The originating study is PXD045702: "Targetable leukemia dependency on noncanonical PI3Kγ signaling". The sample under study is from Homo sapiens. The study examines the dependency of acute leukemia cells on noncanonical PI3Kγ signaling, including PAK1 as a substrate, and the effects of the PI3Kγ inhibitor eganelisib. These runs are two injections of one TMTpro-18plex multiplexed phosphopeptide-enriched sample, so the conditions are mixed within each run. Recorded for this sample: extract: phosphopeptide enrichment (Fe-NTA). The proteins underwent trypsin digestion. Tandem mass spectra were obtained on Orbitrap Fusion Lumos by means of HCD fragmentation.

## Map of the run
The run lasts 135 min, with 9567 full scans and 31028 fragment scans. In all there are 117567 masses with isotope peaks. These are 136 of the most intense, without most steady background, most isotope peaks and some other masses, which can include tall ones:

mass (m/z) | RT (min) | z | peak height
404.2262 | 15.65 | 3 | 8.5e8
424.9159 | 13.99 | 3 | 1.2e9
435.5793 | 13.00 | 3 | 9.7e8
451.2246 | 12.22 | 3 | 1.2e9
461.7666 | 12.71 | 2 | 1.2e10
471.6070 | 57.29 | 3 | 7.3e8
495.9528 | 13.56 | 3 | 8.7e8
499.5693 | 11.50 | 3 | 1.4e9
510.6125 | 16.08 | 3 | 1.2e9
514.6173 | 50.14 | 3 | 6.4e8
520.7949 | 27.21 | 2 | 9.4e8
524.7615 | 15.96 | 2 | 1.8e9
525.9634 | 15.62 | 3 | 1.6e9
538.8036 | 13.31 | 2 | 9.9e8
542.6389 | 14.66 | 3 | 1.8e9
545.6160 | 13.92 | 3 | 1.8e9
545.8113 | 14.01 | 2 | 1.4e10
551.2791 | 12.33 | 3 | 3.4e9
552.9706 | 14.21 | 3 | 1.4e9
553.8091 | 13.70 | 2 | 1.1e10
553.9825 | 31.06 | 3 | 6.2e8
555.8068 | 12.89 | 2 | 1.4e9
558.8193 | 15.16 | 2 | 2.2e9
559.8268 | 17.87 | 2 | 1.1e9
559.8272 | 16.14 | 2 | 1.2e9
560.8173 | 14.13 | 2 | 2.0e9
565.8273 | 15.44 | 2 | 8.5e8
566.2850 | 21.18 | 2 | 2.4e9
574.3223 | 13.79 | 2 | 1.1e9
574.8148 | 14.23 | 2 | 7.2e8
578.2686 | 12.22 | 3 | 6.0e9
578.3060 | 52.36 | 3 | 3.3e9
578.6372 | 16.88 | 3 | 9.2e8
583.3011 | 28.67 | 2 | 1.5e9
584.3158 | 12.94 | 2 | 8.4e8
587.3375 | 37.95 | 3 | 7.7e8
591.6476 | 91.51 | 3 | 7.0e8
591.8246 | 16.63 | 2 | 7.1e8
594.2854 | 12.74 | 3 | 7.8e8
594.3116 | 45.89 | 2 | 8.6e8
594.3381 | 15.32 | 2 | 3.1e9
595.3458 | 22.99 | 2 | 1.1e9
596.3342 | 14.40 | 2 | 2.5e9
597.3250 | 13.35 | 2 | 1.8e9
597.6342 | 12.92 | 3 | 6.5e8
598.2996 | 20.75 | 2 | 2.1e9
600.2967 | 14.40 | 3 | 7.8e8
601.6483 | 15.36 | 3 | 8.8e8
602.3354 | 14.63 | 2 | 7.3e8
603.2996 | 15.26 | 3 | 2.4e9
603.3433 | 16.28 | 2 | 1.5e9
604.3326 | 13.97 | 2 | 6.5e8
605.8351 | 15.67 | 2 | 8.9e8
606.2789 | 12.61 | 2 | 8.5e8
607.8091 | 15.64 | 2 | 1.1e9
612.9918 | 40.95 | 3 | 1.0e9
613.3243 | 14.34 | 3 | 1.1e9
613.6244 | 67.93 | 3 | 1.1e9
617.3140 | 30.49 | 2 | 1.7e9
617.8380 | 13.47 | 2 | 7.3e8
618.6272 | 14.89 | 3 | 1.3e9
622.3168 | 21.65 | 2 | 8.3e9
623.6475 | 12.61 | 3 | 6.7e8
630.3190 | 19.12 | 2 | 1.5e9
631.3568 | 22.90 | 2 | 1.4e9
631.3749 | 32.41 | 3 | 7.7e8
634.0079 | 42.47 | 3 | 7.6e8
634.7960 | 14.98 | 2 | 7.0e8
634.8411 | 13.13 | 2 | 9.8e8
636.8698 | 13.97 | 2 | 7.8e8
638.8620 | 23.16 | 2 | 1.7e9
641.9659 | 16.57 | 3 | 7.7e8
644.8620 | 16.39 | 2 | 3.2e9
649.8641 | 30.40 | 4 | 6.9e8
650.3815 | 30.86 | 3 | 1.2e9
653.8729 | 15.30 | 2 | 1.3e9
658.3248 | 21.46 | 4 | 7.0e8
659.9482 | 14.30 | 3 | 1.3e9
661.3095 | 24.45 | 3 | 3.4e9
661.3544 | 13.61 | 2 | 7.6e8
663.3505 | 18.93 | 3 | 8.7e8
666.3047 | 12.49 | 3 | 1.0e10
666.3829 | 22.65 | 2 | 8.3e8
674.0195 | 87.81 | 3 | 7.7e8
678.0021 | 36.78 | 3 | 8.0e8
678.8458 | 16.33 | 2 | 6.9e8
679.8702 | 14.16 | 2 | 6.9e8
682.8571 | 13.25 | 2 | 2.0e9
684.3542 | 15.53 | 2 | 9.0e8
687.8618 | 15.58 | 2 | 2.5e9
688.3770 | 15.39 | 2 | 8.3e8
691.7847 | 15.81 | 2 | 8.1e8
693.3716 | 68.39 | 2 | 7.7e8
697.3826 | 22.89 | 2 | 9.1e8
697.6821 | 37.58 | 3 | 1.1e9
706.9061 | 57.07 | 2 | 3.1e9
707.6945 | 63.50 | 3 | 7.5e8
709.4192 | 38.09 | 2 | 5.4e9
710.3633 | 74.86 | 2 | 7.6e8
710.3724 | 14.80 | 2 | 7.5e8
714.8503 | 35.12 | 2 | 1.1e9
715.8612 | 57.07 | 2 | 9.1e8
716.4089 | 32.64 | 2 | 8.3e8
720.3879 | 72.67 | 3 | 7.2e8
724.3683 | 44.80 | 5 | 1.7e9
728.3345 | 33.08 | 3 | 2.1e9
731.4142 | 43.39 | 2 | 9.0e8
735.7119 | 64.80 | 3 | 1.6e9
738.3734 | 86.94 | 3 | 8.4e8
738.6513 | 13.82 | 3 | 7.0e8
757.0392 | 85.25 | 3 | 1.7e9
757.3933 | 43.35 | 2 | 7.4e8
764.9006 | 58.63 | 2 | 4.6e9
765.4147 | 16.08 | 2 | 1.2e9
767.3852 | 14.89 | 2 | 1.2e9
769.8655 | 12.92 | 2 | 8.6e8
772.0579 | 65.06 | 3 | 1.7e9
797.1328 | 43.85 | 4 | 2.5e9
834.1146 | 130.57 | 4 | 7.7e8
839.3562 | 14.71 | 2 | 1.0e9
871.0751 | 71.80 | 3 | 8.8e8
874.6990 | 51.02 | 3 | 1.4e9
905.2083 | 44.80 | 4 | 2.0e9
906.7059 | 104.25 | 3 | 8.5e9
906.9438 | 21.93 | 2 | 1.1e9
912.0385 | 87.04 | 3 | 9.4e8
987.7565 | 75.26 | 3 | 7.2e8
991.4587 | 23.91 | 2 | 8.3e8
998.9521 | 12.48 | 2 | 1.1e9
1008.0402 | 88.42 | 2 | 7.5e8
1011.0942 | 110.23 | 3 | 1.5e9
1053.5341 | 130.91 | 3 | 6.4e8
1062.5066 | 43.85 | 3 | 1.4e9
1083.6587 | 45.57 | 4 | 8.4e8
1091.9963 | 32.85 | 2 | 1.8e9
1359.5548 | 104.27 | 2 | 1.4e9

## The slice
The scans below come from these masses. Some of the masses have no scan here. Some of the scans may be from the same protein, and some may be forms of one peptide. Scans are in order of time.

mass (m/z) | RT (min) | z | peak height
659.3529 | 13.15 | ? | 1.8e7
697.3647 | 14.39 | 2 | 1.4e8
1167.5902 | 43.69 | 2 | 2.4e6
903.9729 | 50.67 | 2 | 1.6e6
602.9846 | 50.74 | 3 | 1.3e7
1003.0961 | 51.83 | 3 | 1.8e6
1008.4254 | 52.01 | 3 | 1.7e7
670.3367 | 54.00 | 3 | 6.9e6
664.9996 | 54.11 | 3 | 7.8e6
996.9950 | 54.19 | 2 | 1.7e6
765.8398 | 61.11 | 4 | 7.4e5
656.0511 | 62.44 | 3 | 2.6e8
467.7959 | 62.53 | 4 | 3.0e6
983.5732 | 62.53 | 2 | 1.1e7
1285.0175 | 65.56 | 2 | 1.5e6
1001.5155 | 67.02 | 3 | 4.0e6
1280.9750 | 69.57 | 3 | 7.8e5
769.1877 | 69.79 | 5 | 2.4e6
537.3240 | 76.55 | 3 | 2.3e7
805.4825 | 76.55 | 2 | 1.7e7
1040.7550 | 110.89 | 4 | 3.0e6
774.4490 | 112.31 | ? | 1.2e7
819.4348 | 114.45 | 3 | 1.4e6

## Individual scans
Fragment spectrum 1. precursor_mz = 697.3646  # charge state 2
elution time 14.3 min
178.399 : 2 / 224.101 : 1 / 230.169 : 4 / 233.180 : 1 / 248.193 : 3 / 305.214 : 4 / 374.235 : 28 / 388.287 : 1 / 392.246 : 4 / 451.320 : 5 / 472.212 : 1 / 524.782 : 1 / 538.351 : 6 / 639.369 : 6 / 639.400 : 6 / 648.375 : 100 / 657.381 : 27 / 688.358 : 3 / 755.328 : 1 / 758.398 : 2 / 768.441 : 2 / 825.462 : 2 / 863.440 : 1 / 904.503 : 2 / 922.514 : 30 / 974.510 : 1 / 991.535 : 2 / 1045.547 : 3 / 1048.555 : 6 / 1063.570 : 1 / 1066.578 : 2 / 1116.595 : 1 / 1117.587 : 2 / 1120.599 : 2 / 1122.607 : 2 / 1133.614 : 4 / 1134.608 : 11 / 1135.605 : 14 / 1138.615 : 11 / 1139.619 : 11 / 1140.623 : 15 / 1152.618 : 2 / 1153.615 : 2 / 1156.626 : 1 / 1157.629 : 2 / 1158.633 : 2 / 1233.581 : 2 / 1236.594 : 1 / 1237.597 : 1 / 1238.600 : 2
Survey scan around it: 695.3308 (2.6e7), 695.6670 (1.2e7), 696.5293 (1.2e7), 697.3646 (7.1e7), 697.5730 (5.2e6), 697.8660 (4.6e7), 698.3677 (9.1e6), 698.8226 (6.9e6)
What each peak is:
* 451.320 = y1
* 538.351 = y2
* 639.400 = y3
* 768.441 = y4
* 825.462 = y5
* 922.514 = y6
* 472.212 = b1
* 755.328 = b4
* 904.503 = y6-H2O
* 758.398 = b5-H3PO4
* 648.375 = precursor-H3PO4^2+
* 688.358 = precursor-H2O^2+
* 305.214 = cleaved tag
Best candidate: (+304.21)-S(+79.97)PGETSK(+304.21) 0.99
From: NSFL1 cofactor p47 (NSFL1C, Q9UNZ2)

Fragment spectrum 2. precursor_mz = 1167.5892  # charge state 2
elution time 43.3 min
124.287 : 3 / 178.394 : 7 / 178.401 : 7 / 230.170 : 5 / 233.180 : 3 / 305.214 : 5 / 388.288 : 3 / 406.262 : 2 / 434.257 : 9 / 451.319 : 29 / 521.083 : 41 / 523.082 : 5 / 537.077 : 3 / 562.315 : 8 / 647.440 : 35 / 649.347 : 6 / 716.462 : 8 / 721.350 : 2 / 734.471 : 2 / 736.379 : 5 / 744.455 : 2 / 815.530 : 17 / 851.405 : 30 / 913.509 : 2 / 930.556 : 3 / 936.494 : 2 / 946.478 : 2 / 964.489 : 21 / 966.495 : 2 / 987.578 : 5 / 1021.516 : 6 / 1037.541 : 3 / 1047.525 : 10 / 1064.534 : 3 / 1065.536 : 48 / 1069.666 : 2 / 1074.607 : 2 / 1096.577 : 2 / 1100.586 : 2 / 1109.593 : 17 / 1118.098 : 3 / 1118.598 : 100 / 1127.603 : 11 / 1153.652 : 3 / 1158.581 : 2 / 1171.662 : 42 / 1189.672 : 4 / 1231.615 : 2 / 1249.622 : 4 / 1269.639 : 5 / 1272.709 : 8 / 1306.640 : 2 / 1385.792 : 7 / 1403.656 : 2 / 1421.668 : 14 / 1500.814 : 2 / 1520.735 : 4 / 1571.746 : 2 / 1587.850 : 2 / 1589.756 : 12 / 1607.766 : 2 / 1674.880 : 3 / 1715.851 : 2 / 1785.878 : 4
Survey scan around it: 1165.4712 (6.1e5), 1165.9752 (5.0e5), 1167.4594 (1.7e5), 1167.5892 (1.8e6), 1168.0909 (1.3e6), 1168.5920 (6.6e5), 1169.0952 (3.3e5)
What each peak is:
* 451.319 = y1
* 647.440 = y3
* 913.509 = y5
* 1269.639 = y9
* 434.257 = b1
* 562.315 = b2
* 649.347 = b3
* 736.379 = b4
* 851.405 = b5
* 964.489 = b6
* 1065.536 = b7
* 1249.622 = b9
* 1306.640 = b10
* 1421.668 = b11
* 1520.735 = b12
* 716.462 = y4-H3PO4
* 815.530 = y5-H3PO4
* 930.556 = y6-H3PO4
* 987.578 = y7-H3PO4
* 1074.607 = y8-H3PO4
* 1171.662 = y9-H3PO4
* 1272.709 = y10-H3PO4
* 1385.792 = y11-H3PO4
* 1500.814 = y12-H3PO4
* 1587.850 = y13-H3PO4
* 1674.880 = y14-H3PO4
* 946.478 = b6-H2O
* 1047.525 = b7-H2O
* 1231.615 = b9-H2O
* 1403.656 = b11-H2O
* 1589.756 = b13-H3PO4
* 1785.878 = b15-H3PO4
* 406.262 = a1
* 936.494 = a6
* 1037.541 = a7
* 1118.598 = precursor-H3PO4^2+
* 1158.581 = precursor-H2O^2+
* 305.214 = cleaved tag
Best candidate: (+304.21)-EQSSDLTPSGDVS(+79.97)PVK(+304.21) 0.99
From: Microprocessor complex subunit DGCR8 (DGCR8, Q8WYQ5)

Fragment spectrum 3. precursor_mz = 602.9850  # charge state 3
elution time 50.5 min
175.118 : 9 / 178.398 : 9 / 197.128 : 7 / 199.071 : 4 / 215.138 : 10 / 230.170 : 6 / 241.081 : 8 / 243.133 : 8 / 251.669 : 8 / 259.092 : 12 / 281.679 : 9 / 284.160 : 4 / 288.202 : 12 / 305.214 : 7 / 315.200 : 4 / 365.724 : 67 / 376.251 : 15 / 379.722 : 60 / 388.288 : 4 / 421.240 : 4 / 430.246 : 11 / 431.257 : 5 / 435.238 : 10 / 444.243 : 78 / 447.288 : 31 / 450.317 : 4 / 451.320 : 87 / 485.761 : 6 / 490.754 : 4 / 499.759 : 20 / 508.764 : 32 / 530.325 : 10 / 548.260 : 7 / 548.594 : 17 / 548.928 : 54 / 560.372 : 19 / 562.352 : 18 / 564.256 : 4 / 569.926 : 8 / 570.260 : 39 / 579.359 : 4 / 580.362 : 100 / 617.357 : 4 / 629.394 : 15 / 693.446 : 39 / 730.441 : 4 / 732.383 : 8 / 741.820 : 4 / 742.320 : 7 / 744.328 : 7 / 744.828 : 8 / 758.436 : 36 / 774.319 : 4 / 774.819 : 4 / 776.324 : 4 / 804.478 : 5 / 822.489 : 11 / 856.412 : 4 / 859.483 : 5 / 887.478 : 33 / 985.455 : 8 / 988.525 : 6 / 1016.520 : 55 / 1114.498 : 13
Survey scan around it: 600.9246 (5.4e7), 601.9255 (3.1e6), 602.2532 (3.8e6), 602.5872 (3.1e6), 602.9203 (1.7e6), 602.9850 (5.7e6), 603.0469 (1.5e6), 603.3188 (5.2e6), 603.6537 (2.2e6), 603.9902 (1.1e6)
What each peak is:
* 451.320 = y1
* 580.362 = y2
* 693.446 = y3
* 822.489 = y4
* 376.251 = b1
* 447.288 = b2
* 560.372 = b3
* 856.412 = b5
* 985.455 = b6
* 1114.498 = b7
* 562.352 = y2-H2O
* 281.679 = y2-H2O^2+
* 804.478 = y4-H2O
* 629.394 = b4-H3PO4
* 758.436 = b5-H3PO4
* 887.478 = b6-H3PO4
* 1016.520 = b7-H3PO4
* 215.138 = internal-EL-CO
* 241.081 = internal-EE-H2O
* 243.133 = internal-EL
* 259.092 = internal-EE
* 305.214 = cleaved tag
Best candidate: (+304.21)-AALS(+79.97)EEELEK(+304.21) 0.99
From: Eukaryotic translation initiation factor 4 gamma 1 (EIF4G1, Q04637)

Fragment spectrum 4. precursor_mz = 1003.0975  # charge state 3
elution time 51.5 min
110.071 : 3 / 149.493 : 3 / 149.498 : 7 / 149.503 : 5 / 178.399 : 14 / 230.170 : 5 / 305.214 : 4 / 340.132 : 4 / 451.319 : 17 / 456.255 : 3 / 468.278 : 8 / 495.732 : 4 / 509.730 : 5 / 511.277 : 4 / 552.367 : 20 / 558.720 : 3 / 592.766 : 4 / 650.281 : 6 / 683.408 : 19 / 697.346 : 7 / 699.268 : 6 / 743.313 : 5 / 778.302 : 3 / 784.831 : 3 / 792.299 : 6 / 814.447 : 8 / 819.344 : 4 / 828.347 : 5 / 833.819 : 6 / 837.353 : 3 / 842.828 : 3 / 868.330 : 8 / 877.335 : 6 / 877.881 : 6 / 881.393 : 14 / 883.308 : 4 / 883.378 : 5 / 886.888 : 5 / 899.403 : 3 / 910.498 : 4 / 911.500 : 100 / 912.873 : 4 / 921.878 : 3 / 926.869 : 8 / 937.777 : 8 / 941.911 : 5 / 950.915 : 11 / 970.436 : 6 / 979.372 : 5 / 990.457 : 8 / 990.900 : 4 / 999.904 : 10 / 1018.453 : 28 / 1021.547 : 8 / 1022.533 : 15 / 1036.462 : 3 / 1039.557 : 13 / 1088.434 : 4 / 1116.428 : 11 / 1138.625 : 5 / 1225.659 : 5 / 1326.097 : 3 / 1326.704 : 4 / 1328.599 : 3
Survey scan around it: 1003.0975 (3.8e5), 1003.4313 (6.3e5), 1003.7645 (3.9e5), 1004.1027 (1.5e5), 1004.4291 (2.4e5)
What each peak is:
* 451.319 = y1
* 552.367 = y2
* 683.408 = y3
* 814.447 = y4
* 911.500 = y5
* 456.255 = y5^2+
* 1039.557 = y6
* 1138.625 = y7
* 1225.659 = y8
* 1326.704 = y9
* 468.278 = b1
* 697.346 = b4
* 979.372 = b6
* 1116.428 = b7
* 558.720 = b7^2+
* 1021.547 = y6-H2O
* 1022.533 = y6-NH3
* 511.277 = y6-H2O^2+
* 881.393 = b6-H3PO4
* 1018.453 = b7-H3PO4
* 509.730 = b7-H3PO4^2+
* 699.268 = b10-H3PO4^2+
* 792.299 = b12-H3PO4^2+
* 842.828 = b13-H3PO4^2+
* 999.904 = b16-H3PO4^2+
* 1088.434 = a7
* 970.436 = precursor-H3PO4^3+
* 110.071 = imm(H)
* 305.214 = cleaved tag
Best candidate: (+304.21)-YGGDS(+79.97)DHPS(+79.97)DGETSVQPMMTK(+304.21) 0.99
From: Microprocessor complex subunit DGCR8 (DGCR8, Q8WYQ5)

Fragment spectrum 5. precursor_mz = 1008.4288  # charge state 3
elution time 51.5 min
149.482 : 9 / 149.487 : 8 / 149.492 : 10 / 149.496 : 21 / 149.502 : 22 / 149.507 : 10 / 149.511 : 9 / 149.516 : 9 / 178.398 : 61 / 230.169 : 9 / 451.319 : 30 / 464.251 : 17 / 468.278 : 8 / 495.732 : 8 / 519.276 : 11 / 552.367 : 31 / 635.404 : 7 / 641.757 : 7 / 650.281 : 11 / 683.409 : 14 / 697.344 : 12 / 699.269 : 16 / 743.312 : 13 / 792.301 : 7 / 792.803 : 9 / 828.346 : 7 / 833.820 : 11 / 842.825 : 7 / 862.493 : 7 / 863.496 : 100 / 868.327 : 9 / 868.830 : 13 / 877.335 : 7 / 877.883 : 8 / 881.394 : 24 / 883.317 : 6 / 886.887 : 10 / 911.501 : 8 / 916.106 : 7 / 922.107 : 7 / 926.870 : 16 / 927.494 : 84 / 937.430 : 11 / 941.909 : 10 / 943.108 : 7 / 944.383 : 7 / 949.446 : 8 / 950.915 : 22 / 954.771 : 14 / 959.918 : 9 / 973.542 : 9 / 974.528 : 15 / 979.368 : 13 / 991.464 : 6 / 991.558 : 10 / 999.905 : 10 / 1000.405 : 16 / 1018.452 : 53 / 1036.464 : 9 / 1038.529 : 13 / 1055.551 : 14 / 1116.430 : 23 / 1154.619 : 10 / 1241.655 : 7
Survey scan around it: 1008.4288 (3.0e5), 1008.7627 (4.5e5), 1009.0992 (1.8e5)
Against scan 4, this peptide measures about 15.99 Da heavier. The peaks in common include scan 4's b1, b4, b6, b7, y1, y2 and y3. Moved by the same mass, divided by the ion's charge: that scan's y5 to 927.494, y5^2+ to 464.251, y6 to 1055.551, y7 to 1154.619, y8 to 1241.655.
What each peak is:
* 451.319 = y1
* 552.367 = y2
* 683.409 = y3
* 927.494 = y5
* 464.251 = y5^2+
* 1055.551 = y6
* 1154.619 = y7
* 1241.655 = y8
* 468.278 = b1
* 697.344 = b4
* 979.368 = b6
* 1116.430 = b7
* 863.496 = y5-CH4SO
* 991.558 = y6-CH4SO
* 1038.529 = y6-NH3
* 519.276 = y6-H2O^2+
* 881.394 = b6-H3PO4
* 1018.452 = b7-H3PO4
* 641.757 = b9-H3PO4^2+
* 699.269 = b10-H3PO4^2+
* 792.301 = b12-H3PO4^2+
* 842.825 = b13-H3PO4^2+
* 999.905 = b16-H3PO4^2+
* 792.803 = b12-H3PO4^2+ M+1
* 1000.405 = b16-H3PO4^2+ M+1
Best candidate: (+304.21)-YGGDS(+79.97)DHPS(+79.97)DGETSVQPM(+15.99)MTK(+304.21) 0.99
From: Microprocessor complex subunit DGCR8 (DGCR8, Q8WYQ5)

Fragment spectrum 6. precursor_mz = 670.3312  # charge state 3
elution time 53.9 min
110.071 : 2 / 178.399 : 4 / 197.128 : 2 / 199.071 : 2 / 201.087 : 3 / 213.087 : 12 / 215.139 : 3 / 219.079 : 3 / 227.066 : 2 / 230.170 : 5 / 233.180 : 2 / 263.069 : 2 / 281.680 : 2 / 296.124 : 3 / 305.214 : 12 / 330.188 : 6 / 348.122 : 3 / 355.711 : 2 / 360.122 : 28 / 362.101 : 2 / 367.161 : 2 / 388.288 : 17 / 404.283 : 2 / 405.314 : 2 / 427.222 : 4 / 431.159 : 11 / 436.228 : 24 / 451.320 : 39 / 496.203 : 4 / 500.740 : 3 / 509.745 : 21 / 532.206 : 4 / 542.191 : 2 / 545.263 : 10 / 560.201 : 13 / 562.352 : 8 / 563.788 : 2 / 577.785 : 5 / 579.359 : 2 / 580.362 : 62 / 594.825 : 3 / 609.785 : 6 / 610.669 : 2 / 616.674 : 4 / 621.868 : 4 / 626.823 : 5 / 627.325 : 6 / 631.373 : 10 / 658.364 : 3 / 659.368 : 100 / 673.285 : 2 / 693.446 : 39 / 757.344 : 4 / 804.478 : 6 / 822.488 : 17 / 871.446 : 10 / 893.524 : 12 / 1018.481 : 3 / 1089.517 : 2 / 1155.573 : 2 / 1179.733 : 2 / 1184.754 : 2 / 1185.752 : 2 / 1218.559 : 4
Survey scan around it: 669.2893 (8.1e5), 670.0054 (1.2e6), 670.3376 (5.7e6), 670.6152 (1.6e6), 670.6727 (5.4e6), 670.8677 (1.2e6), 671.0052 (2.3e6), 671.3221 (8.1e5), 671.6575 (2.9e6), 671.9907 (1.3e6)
What each peak is:
* 451.320 = y1
* 580.362 = y2
* 693.446 = y3
* 822.488 = y4
* 893.524 = y5
* 626.823 = y8^2+
* 757.344 = b3
* 562.352 = y2-H2O
* 281.680 = y2-H2O^2+
* 804.478 = y4-H2O
* 594.825 = y8-CH4SO^2+
* 227.066 = b2-H3PO4
* 659.368 = b3-H3PO4
* 330.188 = b3-H3PO4^2+
* 871.446 = b5-H3PO4
* 436.228 = b5-H3PO4^2+
* 1018.481 = b6-H3PO4
* 509.745 = b6-H3PO4^2+
* 1089.517 = b7-H3PO4
* 545.263 = b7-H3PO4^2+
* 1218.559 = b8-H3PO4
* 609.785 = b8-H3PO4^2+
* 201.087 = internal-AE
* 213.087 = internal-PD
* 219.079 = internal-M(+15.99)A
* 263.069 = internal-DM(+15.99)
* 348.122 = internal-M(+15.99)AE
* 360.122 = internal-PDM(+15.99)
* 431.159 = internal-PDM(+15.99)A
* 560.201 = internal-PDM(+15.99)AE
* 673.285 = internal-PDM(+15.99)AEI
* 305.214 = cleaved tag
* 627.325 = y8^2+ M+1
Best candidate: (+42.01)-S(+79.97)DK(+304.21)PDM(+15.99)AEIEK(+304.21) 0.99
From: Thymosin beta-4 (TMSB4X, P62328)

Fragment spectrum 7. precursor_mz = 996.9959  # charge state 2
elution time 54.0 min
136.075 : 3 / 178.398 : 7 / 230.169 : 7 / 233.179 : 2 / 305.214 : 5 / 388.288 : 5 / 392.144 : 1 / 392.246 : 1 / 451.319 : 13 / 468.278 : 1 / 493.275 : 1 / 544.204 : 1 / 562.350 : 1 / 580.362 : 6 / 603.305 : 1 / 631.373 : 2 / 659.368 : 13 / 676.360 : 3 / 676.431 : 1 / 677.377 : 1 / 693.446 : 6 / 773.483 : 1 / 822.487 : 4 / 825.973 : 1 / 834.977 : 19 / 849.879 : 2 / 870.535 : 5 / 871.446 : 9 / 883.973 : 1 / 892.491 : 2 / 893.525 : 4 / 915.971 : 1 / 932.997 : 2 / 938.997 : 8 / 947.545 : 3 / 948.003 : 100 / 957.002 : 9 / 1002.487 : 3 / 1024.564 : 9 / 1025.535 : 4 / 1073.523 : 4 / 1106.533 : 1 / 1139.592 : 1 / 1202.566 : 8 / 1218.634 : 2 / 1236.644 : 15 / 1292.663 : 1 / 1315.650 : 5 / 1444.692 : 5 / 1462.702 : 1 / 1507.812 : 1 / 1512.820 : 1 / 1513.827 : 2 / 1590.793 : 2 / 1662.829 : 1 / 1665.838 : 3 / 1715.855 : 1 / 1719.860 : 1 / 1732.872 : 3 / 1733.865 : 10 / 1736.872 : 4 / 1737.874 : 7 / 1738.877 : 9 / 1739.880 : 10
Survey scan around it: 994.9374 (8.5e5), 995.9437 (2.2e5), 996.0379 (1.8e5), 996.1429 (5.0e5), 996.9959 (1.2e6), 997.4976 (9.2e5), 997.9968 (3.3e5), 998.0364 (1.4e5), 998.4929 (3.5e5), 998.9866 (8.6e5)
Against scan 6, the neutral mass is about 15.99 Da lighter. Recurring here: that scan's y1, y2, y3, y4 and y5.
What each peak is:
* 451.319 = y1
* 580.362 = y2
* 693.446 = y3
* 822.487 = y4
* 893.525 = y5
* 1024.564 = y6
* 1139.592 = y7
* 1236.644 = y8
* 834.977 = y9^2+
* 892.491 = y10^2+
* 562.350 = y2-H2O
* 1218.634 = y8-H2O
* 825.973 = y9-H2O^2+
* 883.973 = y10-NH3^2+
* 659.368 = b3-H3PO4
* 871.446 = b5-H3PO4
* 1002.487 = b6-H3PO4
* 1073.523 = b7-H3PO4
* 1202.566 = b8-H3PO4
* 1315.650 = b9-H3PO4
* 1444.692 = b10-H3PO4
* 948.003 = precursor-H3PO4^2+
* 544.204 = internal-PDMAE
* 305.214 = cleaved tag
Best candidate: (+42.01)-S(+79.97)DK(+304.21)PDMAEIEK(+304.21) 0.99
From: Thymosin beta-4 (TMSB4X, P62328)

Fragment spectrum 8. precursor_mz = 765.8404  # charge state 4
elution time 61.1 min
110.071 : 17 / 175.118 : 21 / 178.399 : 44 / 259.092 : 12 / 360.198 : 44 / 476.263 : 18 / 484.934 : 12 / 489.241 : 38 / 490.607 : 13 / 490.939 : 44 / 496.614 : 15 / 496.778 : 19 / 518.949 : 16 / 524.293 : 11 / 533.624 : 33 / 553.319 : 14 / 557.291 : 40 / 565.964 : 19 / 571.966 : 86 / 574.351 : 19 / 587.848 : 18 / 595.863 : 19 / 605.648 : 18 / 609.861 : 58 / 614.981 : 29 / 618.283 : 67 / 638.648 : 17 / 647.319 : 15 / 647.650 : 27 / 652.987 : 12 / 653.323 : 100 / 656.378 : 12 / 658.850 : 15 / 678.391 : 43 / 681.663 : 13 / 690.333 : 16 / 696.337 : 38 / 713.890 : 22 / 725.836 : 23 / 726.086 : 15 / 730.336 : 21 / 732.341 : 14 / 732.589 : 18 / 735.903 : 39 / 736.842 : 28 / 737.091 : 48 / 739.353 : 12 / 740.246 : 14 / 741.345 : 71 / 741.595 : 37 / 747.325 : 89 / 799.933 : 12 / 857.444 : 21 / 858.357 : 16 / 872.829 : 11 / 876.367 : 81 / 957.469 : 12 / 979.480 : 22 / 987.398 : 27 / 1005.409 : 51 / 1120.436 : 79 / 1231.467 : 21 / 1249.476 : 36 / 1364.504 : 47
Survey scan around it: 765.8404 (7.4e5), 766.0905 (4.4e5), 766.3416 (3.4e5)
What each peak is:
* 175.118 = y1
* 360.198 = y3
* 489.241 = y4
* 618.283 = y5
* 747.325 = y6
* 876.367 = y7
* 1005.409 = y8
* 1120.436 = y9
* 1249.476 = y10
* 1364.504 = y11
* 872.829 = y14^2+
* 658.850 = b8^2+
* 858.357 = y7-H2O
* 987.398 = y8-H2O
* 1231.467 = y10-H2O
* 574.351 = b3-H3PO4
* 496.778 = b6-H3PO4^2+
* 553.319 = b7-H3PO4^2+
* 609.861 = b8-H3PO4^2+
* 678.391 = b9-H3PO4^2+
* 735.903 = b10-H3PO4^2+
* 799.933 = b11-H3PO4^2+
* 857.444 = b12-H3PO4^2+
* 979.480 = b14-H3PO4^2+
* 741.345 = precursor-H3PO4^4+
* 259.092 = internal-EE
* 110.071 = imm(H)
* 741.595 = precursor-H3PO4^4+ M+1
Best candidate: (+304.21)-VT(+79.97)SFRDLIHDQDEDEEEEEGQR 0.50 or (+304.21)-VTS(+79.97)FRDLIHDQDEDEEEEEGQR 0.50
The fragments leave the site open.
From: NSFL1 cofactor p47 (NSFL1C, Q9UNZ2)

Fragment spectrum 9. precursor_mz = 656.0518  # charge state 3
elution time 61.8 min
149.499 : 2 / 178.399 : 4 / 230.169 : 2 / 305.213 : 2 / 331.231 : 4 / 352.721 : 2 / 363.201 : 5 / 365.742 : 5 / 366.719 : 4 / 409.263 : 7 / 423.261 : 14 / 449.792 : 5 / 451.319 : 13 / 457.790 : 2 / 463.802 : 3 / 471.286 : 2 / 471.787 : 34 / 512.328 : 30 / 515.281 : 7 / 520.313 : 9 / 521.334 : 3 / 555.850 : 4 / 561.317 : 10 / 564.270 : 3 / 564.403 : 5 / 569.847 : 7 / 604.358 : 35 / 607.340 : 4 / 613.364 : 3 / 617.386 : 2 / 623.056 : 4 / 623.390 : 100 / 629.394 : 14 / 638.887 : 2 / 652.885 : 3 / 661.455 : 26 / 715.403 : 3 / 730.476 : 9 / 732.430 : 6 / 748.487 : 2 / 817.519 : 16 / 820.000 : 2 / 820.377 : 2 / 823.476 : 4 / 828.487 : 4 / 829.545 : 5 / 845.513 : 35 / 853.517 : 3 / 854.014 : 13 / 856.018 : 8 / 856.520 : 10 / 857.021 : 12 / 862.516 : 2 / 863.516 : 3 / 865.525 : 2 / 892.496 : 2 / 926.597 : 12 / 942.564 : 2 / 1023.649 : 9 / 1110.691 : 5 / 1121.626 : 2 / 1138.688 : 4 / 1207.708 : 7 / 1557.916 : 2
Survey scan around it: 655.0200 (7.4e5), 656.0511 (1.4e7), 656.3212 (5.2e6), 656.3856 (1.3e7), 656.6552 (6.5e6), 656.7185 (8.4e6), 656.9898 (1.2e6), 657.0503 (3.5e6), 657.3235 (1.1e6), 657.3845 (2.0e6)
What each peak is:
* 451.319 = y1
* 564.403 = y2
* 661.455 = y3
* 331.231 = y3^2+
* 1121.626 = y7
* 561.317 = y7^2+
* 732.430 = b4
* 366.719 = b4^2+
* 845.513 = b5
* 423.261 = b5^2+
* 942.564 = b6
* 471.787 = b6^2+
* 520.313 = b7^2+
* 1138.688 = b8
* 569.847 = b8^2+
* 730.476 = y4-H3PO4
* 365.742 = y4-H3PO4^2+
* 829.545 = y5-H3PO4
* 926.597 = y6-H3PO4
* 463.802 = y6-H3PO4^2+
* 1023.649 = y7-H3PO4
* 512.328 = y7-H3PO4^2+
* 715.403 = b4-NH3
* 828.487 = b5-NH3
* 1207.708 = b9-H3PO4
* 604.358 = b9-H3PO4^2+
* 652.885 = b10-H3PO4^2+
* 817.519 = a5
* 1110.691 = a8
* 623.390 = precursor-H3PO4^3+
* 305.213 = cleaved tag
Best candidate: (+304.21)-REAALPPVS(+79.97)PLK(+304.21) 0.99
From: Eukaryotic translation initiation factor 4 gamma 1 (EIF4G1, Q04637)

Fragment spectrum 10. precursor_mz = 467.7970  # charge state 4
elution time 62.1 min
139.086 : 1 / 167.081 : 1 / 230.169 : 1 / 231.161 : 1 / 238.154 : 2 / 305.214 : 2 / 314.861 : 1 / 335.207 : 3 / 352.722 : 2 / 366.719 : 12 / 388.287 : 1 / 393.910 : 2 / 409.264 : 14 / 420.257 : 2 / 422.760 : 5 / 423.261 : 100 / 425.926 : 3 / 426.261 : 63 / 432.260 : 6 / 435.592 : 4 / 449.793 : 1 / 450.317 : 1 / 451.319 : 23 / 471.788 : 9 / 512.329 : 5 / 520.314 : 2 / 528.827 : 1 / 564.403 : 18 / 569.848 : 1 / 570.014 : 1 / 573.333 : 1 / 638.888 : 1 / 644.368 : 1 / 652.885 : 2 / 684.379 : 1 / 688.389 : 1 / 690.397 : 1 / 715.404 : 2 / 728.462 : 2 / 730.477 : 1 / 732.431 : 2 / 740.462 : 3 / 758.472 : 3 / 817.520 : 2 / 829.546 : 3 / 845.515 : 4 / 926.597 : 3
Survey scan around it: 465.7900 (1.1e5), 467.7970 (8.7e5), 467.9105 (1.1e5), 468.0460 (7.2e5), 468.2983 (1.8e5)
Compared with scan 9, this peptide measures about 97.97 Da lighter. The peaks in common include scan 9's b4^2+, b5, b5^2+, b6^2+, b7^2+, b8^2+, y1 and y2. Moved by the same mass, divided by the ion's charge: that scan's y7^2+ to 512.329.
What each peak is:
* 451.319 = y1
* 564.403 = y2
* 730.477 = y4
* 829.546 = y5
* 926.597 = y6
* 512.329 = y7^2+
* 231.161 = b1^2+
* 732.431 = b4
* 366.719 = b4^2+
* 845.515 = b5
* 423.261 = b5^2+
* 471.788 = b6^2+
* 520.314 = b7^2+
* 569.848 = b8^2+
* 652.885 = b10^2+
* 573.333 = b2-NH3
* 644.368 = b3-NH3
* 715.404 = b4-NH3
* 817.520 = a5
* 139.086 = internal-S(-18.01)P-CO
* 167.081 = internal-S(-18.01)P
* 305.214 = cleaved tag
Best candidate: (+304.21)-REAALPPVS(-18.01)PLK(+304.21) 0.90
From: Eukaryotic translation initiation factor 4 gamma 1 (EIF4G1, Q04637)

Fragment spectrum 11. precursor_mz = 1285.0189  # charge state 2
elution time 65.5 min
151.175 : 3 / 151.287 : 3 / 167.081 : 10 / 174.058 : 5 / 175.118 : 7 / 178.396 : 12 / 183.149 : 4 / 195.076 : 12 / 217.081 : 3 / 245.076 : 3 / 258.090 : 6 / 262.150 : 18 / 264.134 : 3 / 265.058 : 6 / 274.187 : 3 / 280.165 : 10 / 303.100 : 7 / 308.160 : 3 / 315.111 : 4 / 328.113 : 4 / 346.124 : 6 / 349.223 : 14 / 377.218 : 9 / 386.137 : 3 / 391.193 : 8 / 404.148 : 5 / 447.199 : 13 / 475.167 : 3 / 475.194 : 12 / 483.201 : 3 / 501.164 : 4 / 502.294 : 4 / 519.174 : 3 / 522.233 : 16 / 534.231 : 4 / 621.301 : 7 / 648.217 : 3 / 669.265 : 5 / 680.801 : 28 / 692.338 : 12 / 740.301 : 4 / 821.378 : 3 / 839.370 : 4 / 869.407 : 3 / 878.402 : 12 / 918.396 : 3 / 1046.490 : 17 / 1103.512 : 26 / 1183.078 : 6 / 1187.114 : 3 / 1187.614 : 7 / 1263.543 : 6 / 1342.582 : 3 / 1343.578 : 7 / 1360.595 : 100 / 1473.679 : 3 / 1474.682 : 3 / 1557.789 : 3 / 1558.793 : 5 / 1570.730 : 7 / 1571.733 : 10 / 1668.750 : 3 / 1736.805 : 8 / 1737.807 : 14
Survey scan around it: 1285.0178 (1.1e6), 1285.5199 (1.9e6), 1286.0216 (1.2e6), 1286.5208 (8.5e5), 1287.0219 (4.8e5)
What each peak is:
* 175.118 = y1
* 262.150 = y2
* 391.193 = y3
* 522.233 = y4
* 621.301 = y5
* 692.338 = y6
* 821.378 = y7
* 878.402 = y8
* 1046.490 = y10
* 1103.512 = y11
* 1263.543 = y12
* 1360.595 = y13
* 680.801 = y13^2+
* 1473.679 = y14
* 1570.730 = y15
* 174.058 = b1
* 303.100 = b2
* 404.148 = b3
* 519.174 = b4
* 648.217 = b5
* 1342.582 = y13-H2O
* 1343.578 = y13-NH3
* 1736.805 = y17-H3PO4
* 386.137 = b3-H2O
* 501.164 = b4-H2O
* 217.081 = internal-TD
* 245.076 = internal-DE
* 258.090 = internal-PC(+57.02)
* 265.058 = internal-PS(+79.97)
* 315.111 = internal-PC(+57.02)G
* 328.113 = internal-ETD-H2O
* 346.124 = internal-ETD
* 475.167 = internal-ETDE
* 475.194 = internal-PS(+79.97)PL
* 483.201 = internal-PC(+57.02)GPA
* 1474.682 = y14 M+1
* 1571.733 = y15 M+1
* 1737.807 = y17-H3PO4 M+1
Best candidate: (+42.01)-METDESPS(+79.97)PLPC(+57.02)GPAGEAVMESR 0.70 or (+42.01)-METDES(+79.97)PSPLPC(+57.02)GPAGEAVMESR 0.25
The fragments leave the site open.
From: Microprocessor complex subunit DGCR8 (DGCR8, Q8WYQ5)

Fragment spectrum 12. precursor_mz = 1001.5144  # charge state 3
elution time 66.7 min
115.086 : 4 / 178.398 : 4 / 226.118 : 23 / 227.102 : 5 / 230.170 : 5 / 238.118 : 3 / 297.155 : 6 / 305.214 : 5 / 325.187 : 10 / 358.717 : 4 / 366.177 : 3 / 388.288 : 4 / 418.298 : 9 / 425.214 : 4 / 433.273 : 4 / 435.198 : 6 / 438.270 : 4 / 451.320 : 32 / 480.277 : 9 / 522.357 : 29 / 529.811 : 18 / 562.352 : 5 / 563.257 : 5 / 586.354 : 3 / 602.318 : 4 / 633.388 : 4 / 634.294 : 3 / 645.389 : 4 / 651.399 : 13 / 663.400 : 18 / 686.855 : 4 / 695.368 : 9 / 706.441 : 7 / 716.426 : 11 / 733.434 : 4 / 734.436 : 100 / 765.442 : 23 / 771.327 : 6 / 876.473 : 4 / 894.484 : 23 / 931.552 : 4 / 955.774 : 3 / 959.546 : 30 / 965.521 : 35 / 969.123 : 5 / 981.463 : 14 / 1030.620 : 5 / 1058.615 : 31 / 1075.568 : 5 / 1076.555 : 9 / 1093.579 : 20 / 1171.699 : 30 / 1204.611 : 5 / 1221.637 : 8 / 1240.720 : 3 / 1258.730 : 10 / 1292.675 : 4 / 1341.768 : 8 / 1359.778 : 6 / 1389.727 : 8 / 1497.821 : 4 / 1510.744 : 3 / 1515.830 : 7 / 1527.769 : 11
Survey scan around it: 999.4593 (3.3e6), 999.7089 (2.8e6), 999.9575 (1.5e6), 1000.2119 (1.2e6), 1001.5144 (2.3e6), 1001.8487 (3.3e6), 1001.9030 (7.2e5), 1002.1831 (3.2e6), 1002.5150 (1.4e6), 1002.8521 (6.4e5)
What each peak is:
* 451.320 = y1
* 522.357 = y2
* 651.399 = y3
* 765.442 = y4
* 894.484 = y5
* 965.521 = y6
* 1093.579 = y7
* 1221.637 = y8
* 1292.675 = y9
* 1389.727 = y10
* 695.368 = y10^2+
* 418.298 = b1
* 562.352 = b3
* 663.400 = b4
* 734.436 = b5
* 959.546 = b7
* 1058.615 = b8
* 1171.699 = b9
* 1258.730 = b10
* 1359.778 = b11
* 633.388 = y3-H2O
* 876.473 = y5-H2O
* 1075.568 = y7-H2O
* 1076.555 = y7-NH3
* 1204.611 = y8-NH3
* 602.318 = y8-H2O^2+
* 686.855 = y10-NH3^2+
* 645.389 = b4-H2O
* 716.426 = b5-H2O
* 1240.720 = b10-H2O
* 1341.768 = b11-H2O
* 1515.830 = b13-H3PO4
* 706.441 = a5
* 931.552 = a7
* 1030.620 = a8
* 226.118 = internal-PQ
* 297.155 = internal-APQ
* 325.187 = internal-PQV
* 425.214 = internal-PAQQ
* 438.270 = internal-PQVL
* 305.214 = cleaved tag
Best candidate: (+304.21)-LGSTAPQVLSTSS(+79.97)PAQQAENEAK(+304.21) 0.80 or (+304.21)-LGSTAPQVLSTS(+79.97)SPAQQAENEAK(+304.21) 0.15
The fragments leave the site open.
From: NSFL1 cofactor p47 (NSFL1C, Q9UNZ2)

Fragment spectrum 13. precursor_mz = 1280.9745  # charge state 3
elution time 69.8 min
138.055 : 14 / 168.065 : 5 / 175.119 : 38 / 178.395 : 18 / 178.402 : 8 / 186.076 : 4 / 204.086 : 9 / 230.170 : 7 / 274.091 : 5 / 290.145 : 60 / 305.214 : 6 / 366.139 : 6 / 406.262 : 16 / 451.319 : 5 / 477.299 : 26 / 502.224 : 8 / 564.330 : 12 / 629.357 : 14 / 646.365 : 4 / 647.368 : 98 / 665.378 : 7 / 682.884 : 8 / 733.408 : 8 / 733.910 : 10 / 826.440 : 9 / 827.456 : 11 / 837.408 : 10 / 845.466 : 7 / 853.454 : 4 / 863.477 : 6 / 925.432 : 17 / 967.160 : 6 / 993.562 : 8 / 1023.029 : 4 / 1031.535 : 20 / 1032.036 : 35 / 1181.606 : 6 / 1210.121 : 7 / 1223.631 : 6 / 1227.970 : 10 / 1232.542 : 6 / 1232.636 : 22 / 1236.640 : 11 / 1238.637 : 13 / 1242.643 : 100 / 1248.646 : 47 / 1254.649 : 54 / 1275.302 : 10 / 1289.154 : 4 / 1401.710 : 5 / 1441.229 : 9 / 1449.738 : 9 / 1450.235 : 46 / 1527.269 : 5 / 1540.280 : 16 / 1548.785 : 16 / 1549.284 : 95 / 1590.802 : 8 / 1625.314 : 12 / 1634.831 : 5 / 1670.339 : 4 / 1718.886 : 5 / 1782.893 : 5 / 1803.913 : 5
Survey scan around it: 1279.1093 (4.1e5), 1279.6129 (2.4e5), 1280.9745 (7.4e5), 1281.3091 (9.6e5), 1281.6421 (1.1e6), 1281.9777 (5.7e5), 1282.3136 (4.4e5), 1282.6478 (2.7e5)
What each peak is:
* 175.119 = y1
* 290.145 = y2
* 502.224 = y4
* 682.884 = y12^2+
* 733.408 = y13^2+
* 826.440 = y15^2+
* 1031.535 = y19^2+
* 1449.738 = y28^2+
* 1548.785 = y30^2+
* 406.262 = b1
* 477.299 = b2
* 564.330 = b3
* 1670.339 = b30^2+
* 1718.886 = b31^2+
* 853.454 = y7-NH3
* 1023.029 = y19-NH3^2+
* 1441.229 = y28-NH3^2+
* 1540.280 = y30-NH3^2+
* 647.368 = b4-H3PO4
* 845.466 = b6-H3PO4
* 925.432 = b6-H2O
* 1275.302 = precursor-NH3^3+
* 305.214 = cleaved tag
* 733.910 = y13^2+ M+1
* 1032.036 = y19^2+ M+1
Best candidate: (+304.21)-TAST(+79.97)PTPPQTGGGLEPQANGETPQVAVIVRPDDR 0.65 or (+304.21)-TASTPT(+79.97)PPQTGGGLEPQANGETPQVAVIVRPDDR 0.25
The fragments leave the site open.
From: Eukaryotic translation initiation factor 4 gamma 1 (EIF4G1, Q04637)

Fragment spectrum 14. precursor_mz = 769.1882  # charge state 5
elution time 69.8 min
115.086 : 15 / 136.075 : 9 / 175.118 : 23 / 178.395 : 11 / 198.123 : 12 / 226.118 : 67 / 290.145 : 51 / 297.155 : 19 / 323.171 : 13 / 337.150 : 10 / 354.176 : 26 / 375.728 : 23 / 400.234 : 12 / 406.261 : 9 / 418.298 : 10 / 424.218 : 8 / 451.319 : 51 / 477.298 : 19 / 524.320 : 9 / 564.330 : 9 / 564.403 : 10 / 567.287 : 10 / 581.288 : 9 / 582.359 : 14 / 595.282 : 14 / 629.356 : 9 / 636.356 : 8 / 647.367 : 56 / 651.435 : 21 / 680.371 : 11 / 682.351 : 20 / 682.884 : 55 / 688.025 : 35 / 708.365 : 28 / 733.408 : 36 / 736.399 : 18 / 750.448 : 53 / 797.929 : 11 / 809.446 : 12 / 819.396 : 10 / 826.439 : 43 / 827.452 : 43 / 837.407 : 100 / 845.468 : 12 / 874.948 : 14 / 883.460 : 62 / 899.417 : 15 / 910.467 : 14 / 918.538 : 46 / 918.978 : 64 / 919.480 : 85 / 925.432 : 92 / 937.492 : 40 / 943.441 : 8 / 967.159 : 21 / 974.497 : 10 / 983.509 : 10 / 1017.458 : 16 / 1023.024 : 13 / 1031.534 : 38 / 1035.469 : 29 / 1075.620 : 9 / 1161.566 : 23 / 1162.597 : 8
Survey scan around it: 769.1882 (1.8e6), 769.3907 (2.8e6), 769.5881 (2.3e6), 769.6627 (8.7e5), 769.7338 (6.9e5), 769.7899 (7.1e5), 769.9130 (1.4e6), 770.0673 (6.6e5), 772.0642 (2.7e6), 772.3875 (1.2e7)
What each peak is:
* 175.118 = y1
* 290.145 = y2
* 682.884 = y12^2+
* 733.408 = y13^2+
* 797.929 = y14^2+
* 826.439 = y15^2+
* 883.460 = y16^2+
* 918.978 = y17^2+
* 1031.534 = y19^2+
* 688.025 = y19^3+
* 406.261 = b1
* 477.298 = b2
* 564.330 = b3
* 943.441 = b6
* 874.948 = y16-NH3^2+
* 910.467 = y17-NH3^2+
* 974.497 = y18-NH3^2+
* 1023.024 = y19-NH3^2+
* 647.367 = b4-H3PO4
* 845.468 = b6-H3PO4
* 925.432 = b6-H2O
* 198.123 = internal-PQ-CO
* 226.118 = internal-PQ
* 297.155 = internal-PQA
* 323.171 = internal-PPQ
* 424.218 = internal-TPPQ
* 919.480 = y17^2+ M+1
Best candidate: (+304.21)-TAST(+79.97)PTPPQTGGGLEPQANGETPQVAVIVRPDDR picked at isotope +1 0.85
From: Eukaryotic translation initiation factor 4 gamma 1 (EIF4G1, Q04637)

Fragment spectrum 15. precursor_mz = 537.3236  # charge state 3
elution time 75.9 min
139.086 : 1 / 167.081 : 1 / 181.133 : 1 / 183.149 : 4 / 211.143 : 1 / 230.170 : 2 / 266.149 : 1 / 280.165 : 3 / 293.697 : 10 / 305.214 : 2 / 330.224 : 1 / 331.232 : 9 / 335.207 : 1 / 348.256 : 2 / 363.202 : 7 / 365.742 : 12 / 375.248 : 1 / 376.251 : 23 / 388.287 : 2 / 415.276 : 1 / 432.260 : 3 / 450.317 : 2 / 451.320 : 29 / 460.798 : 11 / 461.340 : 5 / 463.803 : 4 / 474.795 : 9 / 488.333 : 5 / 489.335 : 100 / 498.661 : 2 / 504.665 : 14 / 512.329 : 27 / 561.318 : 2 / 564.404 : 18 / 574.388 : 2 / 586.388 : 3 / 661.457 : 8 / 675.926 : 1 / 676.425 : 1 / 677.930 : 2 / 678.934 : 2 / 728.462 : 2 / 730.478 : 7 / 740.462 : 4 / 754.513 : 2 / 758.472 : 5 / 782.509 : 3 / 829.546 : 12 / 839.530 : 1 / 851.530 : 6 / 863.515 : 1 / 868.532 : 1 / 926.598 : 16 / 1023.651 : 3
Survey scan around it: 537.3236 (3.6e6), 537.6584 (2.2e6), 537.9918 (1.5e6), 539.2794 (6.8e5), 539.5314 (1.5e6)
Compared with scan 9, the neutral mass is about 356.18 Da lighter. Shared peaks include that scan's y1, y2, y3, y3^2+ and y7^2+. Shifted by that mass: scan 9's b4 to 376.251 (b1 here), b5 to 489.335 (b2 here), b6 to 586.388 (b3 here), b8 to 782.509 (b5 here).
What each peak is:
* 451.320 = y1
* 564.404 = y2
* 661.457 = y3
* 331.232 = y3^2+
* 561.318 = y7^2+
* 376.251 = b1
* 489.335 = b2
* 586.388 = b3
* 782.509 = b5
* 730.478 = y4-H3PO4
* 365.742 = y4-H3PO4^2+
* 829.546 = y5-H3PO4
* 415.276 = y5-H3PO4^2+
* 926.598 = y6-H3PO4
* 463.803 = y6-H3PO4^2+
* 1023.651 = y7-H3PO4
* 512.329 = y7-H3PO4^2+
* 851.530 = b6-H3PO4
* 348.256 = a1
* 461.340 = a2
* 754.513 = a5
* 504.665 = precursor-H3PO4^3+
* 183.149 = internal-LP-CO
* 211.143 = internal-LP
* 305.214 = cleaved tag
Best candidate: (+304.21)-ALPPVS(+79.97)PLK(+304.21) 0.99
From: Eukaryotic translation initiation factor 4 gamma 1 (EIF4G1, Q04637)

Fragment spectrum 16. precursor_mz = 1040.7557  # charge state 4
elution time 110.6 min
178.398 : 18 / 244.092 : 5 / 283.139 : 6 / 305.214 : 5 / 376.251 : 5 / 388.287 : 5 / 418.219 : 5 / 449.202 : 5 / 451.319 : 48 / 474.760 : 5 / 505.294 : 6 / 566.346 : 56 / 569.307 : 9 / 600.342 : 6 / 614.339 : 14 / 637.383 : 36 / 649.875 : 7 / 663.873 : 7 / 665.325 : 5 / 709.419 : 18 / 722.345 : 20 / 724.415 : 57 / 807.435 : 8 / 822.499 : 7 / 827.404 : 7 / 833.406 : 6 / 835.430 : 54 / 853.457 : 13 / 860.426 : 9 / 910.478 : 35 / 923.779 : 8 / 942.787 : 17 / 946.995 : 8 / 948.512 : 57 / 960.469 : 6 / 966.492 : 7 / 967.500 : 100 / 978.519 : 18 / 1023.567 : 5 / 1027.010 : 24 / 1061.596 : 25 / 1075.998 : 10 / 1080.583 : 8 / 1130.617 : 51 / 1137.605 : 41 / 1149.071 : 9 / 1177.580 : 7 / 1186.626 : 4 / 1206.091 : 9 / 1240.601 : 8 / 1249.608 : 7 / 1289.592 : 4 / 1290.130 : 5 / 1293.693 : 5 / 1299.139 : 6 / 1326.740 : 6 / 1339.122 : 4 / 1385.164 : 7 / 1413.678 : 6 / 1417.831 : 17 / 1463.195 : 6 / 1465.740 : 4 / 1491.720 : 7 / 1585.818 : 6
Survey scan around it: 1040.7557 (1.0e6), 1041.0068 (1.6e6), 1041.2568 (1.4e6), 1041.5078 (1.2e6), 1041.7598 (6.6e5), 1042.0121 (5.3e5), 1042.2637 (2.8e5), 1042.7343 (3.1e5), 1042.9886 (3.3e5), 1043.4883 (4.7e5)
What each peak is:
* 451.319 = y1
* 566.346 = y2
* 637.383 = y3
* 724.415 = y4
* 853.457 = y5
* 910.478 = y6
* 967.500 = y7
* 1080.583 = y8
* 1137.605 = y9
* 569.307 = y9^2+
* 1293.693 = y11
* 1465.740 = y13
* 376.251 = b1
* 505.294 = b2
* 665.325 = b3
* 722.345 = b4
* 835.430 = b5
* 948.512 = b6
* 1061.596 = b7
* 960.469 = b15^2+
* 1075.998 = b17^2+
* 1130.617 = b8-H3PO4
* 1326.740 = b10-H3PO4
* 1585.818 = b13-H3PO4
* 946.995 = b16-H3PO4^2+
* 1027.010 = b17-H3PO4^2+
* 1149.071 = b19-H3PO4^2+
* 1177.580 = b20-H3PO4^2+
* 1206.091 = b21-H3PO4^2+
* 1249.608 = b22-H3PO4^2+
* 1289.592 = b22-H2O^2+
* 1299.139 = b23-H3PO4^2+
* 1339.122 = b23-H2O^2+
* 1385.164 = b25-H3PO4^2+
* 1413.678 = b26-H3PO4^2+
* 1491.720 = b28-H3PO4^2+
* 807.435 = a5
* 244.092 = internal-GGE
* 305.214 = cleaved tag
Best candidate: (+304.21)-AEC(+57.02)GLLLS(+79.97)PVSGDVHAC(+57.02)PFGGSVGDGVGIGGESADK(+304.21) 0.99
From: Microprocessor complex subunit DGCR8 (DGCR8, Q8WYQ5)

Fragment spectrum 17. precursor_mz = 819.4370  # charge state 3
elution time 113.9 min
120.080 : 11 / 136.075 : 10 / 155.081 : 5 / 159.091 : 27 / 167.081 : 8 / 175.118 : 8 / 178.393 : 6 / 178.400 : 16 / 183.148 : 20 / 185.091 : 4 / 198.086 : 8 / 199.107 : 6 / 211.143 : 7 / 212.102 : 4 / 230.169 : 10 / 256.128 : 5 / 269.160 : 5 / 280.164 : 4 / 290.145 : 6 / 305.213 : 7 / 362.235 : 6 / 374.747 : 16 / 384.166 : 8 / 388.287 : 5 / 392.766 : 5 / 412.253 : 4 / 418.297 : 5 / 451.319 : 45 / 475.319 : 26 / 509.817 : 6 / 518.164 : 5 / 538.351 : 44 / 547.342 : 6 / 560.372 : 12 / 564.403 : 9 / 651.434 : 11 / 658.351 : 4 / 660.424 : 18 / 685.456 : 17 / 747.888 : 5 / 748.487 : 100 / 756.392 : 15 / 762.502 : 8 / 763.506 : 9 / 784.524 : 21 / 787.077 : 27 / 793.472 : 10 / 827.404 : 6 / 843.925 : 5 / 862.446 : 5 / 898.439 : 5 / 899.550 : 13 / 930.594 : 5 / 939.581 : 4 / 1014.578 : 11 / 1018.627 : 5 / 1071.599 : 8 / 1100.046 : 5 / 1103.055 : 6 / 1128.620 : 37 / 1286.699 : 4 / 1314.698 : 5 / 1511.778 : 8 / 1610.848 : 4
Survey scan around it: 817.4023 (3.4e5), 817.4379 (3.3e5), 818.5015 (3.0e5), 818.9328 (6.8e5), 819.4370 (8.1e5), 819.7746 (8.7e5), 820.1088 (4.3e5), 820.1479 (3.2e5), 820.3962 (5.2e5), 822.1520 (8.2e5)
What each peak is:
* 451.319 = y1
* 538.351 = y2
* 651.434 = y3
* 748.487 = y4
* 374.747 = y4^2+
* 362.235 = b1
* 475.319 = b2
* 685.456 = b4
* 784.524 = b5
* 899.550 = b6
* 1014.578 = b7
* 1071.599 = b8
* 1128.620 = b9
* 1314.698 = b10
* 930.594 = y6-H3PO4
* 1511.778 = b12-H3PO4
* 1610.848 = b13-H3PO4
* 1286.699 = a10
* 183.148 = internal-LP-CO
* 211.143 = internal-LP
* 159.091 = imm(W)
* 305.213 = cleaved tag
Best candidate: (+304.21)-GLPLVDDGGWNT(+79.97)VPISK(+304.21) 0.99
From: Eukaryotic translation initiation factor 4 gamma 1 (EIF4G1, Q04637)

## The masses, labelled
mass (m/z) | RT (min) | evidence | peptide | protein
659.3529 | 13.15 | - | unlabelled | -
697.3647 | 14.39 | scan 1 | (+304.21)-S(+79.97)PGETSK(+304.21) | NSFL1C
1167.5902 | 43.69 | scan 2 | (+304.21)-EQSSDLTPSGDVS(+79.97)PVK(+304.21) | DGCR8
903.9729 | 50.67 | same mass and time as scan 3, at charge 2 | (+304.21)-AALS(+79.97)EEELEK(+304.21) | EIF4G1
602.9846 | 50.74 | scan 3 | (+304.21)-AALS(+79.97)EEELEK(+304.21) | EIF4G1
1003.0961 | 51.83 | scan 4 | (+304.21)-YGGDS(+79.97)DHPS(+79.97)DGETSVQPMMTK(+304.21) | DGCR8
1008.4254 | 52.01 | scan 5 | (+304.21)-YGGDS(+79.97)DHPS(+79.97)DGETSVQPM(+15.99)MTK(+304.21) | DGCR8
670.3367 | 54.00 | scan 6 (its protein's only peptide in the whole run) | (+42.01)-S(+79.97)DK(+304.21)PDM(+15.99)AEIEK(+304.21) | TMSB4X (rests on one peptide)
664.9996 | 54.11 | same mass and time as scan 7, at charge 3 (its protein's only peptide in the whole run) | (+42.01)-S(+79.97)DK(+304.21)PDMAEIEK(+304.21) | TMSB4X (rests on one peptide)
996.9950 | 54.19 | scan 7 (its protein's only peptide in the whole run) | (+42.01)-S(+79.97)DK(+304.21)PDMAEIEK(+304.21) | TMSB4X (rests on one peptide)
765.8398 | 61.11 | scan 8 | (+304.21)-VT(+79.97)SFRDLIHDQDEDEEEEEGQR (site uncertain) | NSFL1C
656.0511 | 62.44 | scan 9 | (+304.21)-REAALPPVS(+79.97)PLK(+304.21) | EIF4G1
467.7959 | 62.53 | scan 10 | (+304.21)-REAALPPVS(-18.01)PLK(+304.21) | EIF4G1
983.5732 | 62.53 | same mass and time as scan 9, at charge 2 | (+304.21)-REAALPPVS(+79.97)PLK(+304.21) | EIF4G1
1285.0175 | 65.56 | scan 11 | (+42.01)-METDESPS(+79.97)PLPC(+57.02)GPAGEAVMESR (site uncertain) | DGCR8
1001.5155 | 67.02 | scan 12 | (+304.21)-LGSTAPQVLSTSS(+79.97)PAQQAENEAK(+304.21) (site uncertain) | NSFL1C
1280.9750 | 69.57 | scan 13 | (+304.21)-TAST(+79.97)PTPPQTGGGLEPQANGETPQVAVIVRPDDR (site uncertain) | EIF4G1
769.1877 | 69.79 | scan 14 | (+304.21)-TAST(+79.97)PTPPQTGGGLEPQANGETPQVAVIVRPDDR picked at isotope +1 | EIF4G1
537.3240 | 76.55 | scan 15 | (+304.21)-ALPPVS(+79.97)PLK(+304.21) | EIF4G1
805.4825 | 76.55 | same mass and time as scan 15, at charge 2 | (+304.21)-ALPPVS(+79.97)PLK(+304.21) | EIF4G1
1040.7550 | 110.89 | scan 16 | (+304.21)-AEC(+57.02)GLLLS(+79.97)PVSGDVHAC(+57.02)PFGGSVGDGVGIGGESADK(+304.21) | DGCR8
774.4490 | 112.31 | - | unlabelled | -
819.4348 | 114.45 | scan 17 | (+304.21)-GLPLVDDGGWNT(+79.97)VPISK(+304.21) | EIF4G1

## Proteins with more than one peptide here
- Scans 1, 8 and 12: 3 peptides of NSFL1 cofactor p47 (NSFL1C, Q9UNZ2). These scans cover residues 72-93, 140-146 and 260-282 of its 370 residues.
- Scans 2, 4, 5, 11 and 16: 4 peptides of Microprocessor complex subunit DGCR8 (DGCR8, Q8WYQ5). These scans cover residues 1-23, 146-181, 267-287 and 365-380 of its 773 residues.
- Scans 3, 9, 10, 13, 14, 15 and 17: 5 peptides of Eukaryotic translation initiation factor 4 gamma 1 (EIF4G1, Q04637). These scans cover residues 202-235, 1043-1059 and 1223-1244 of its 1599 residues.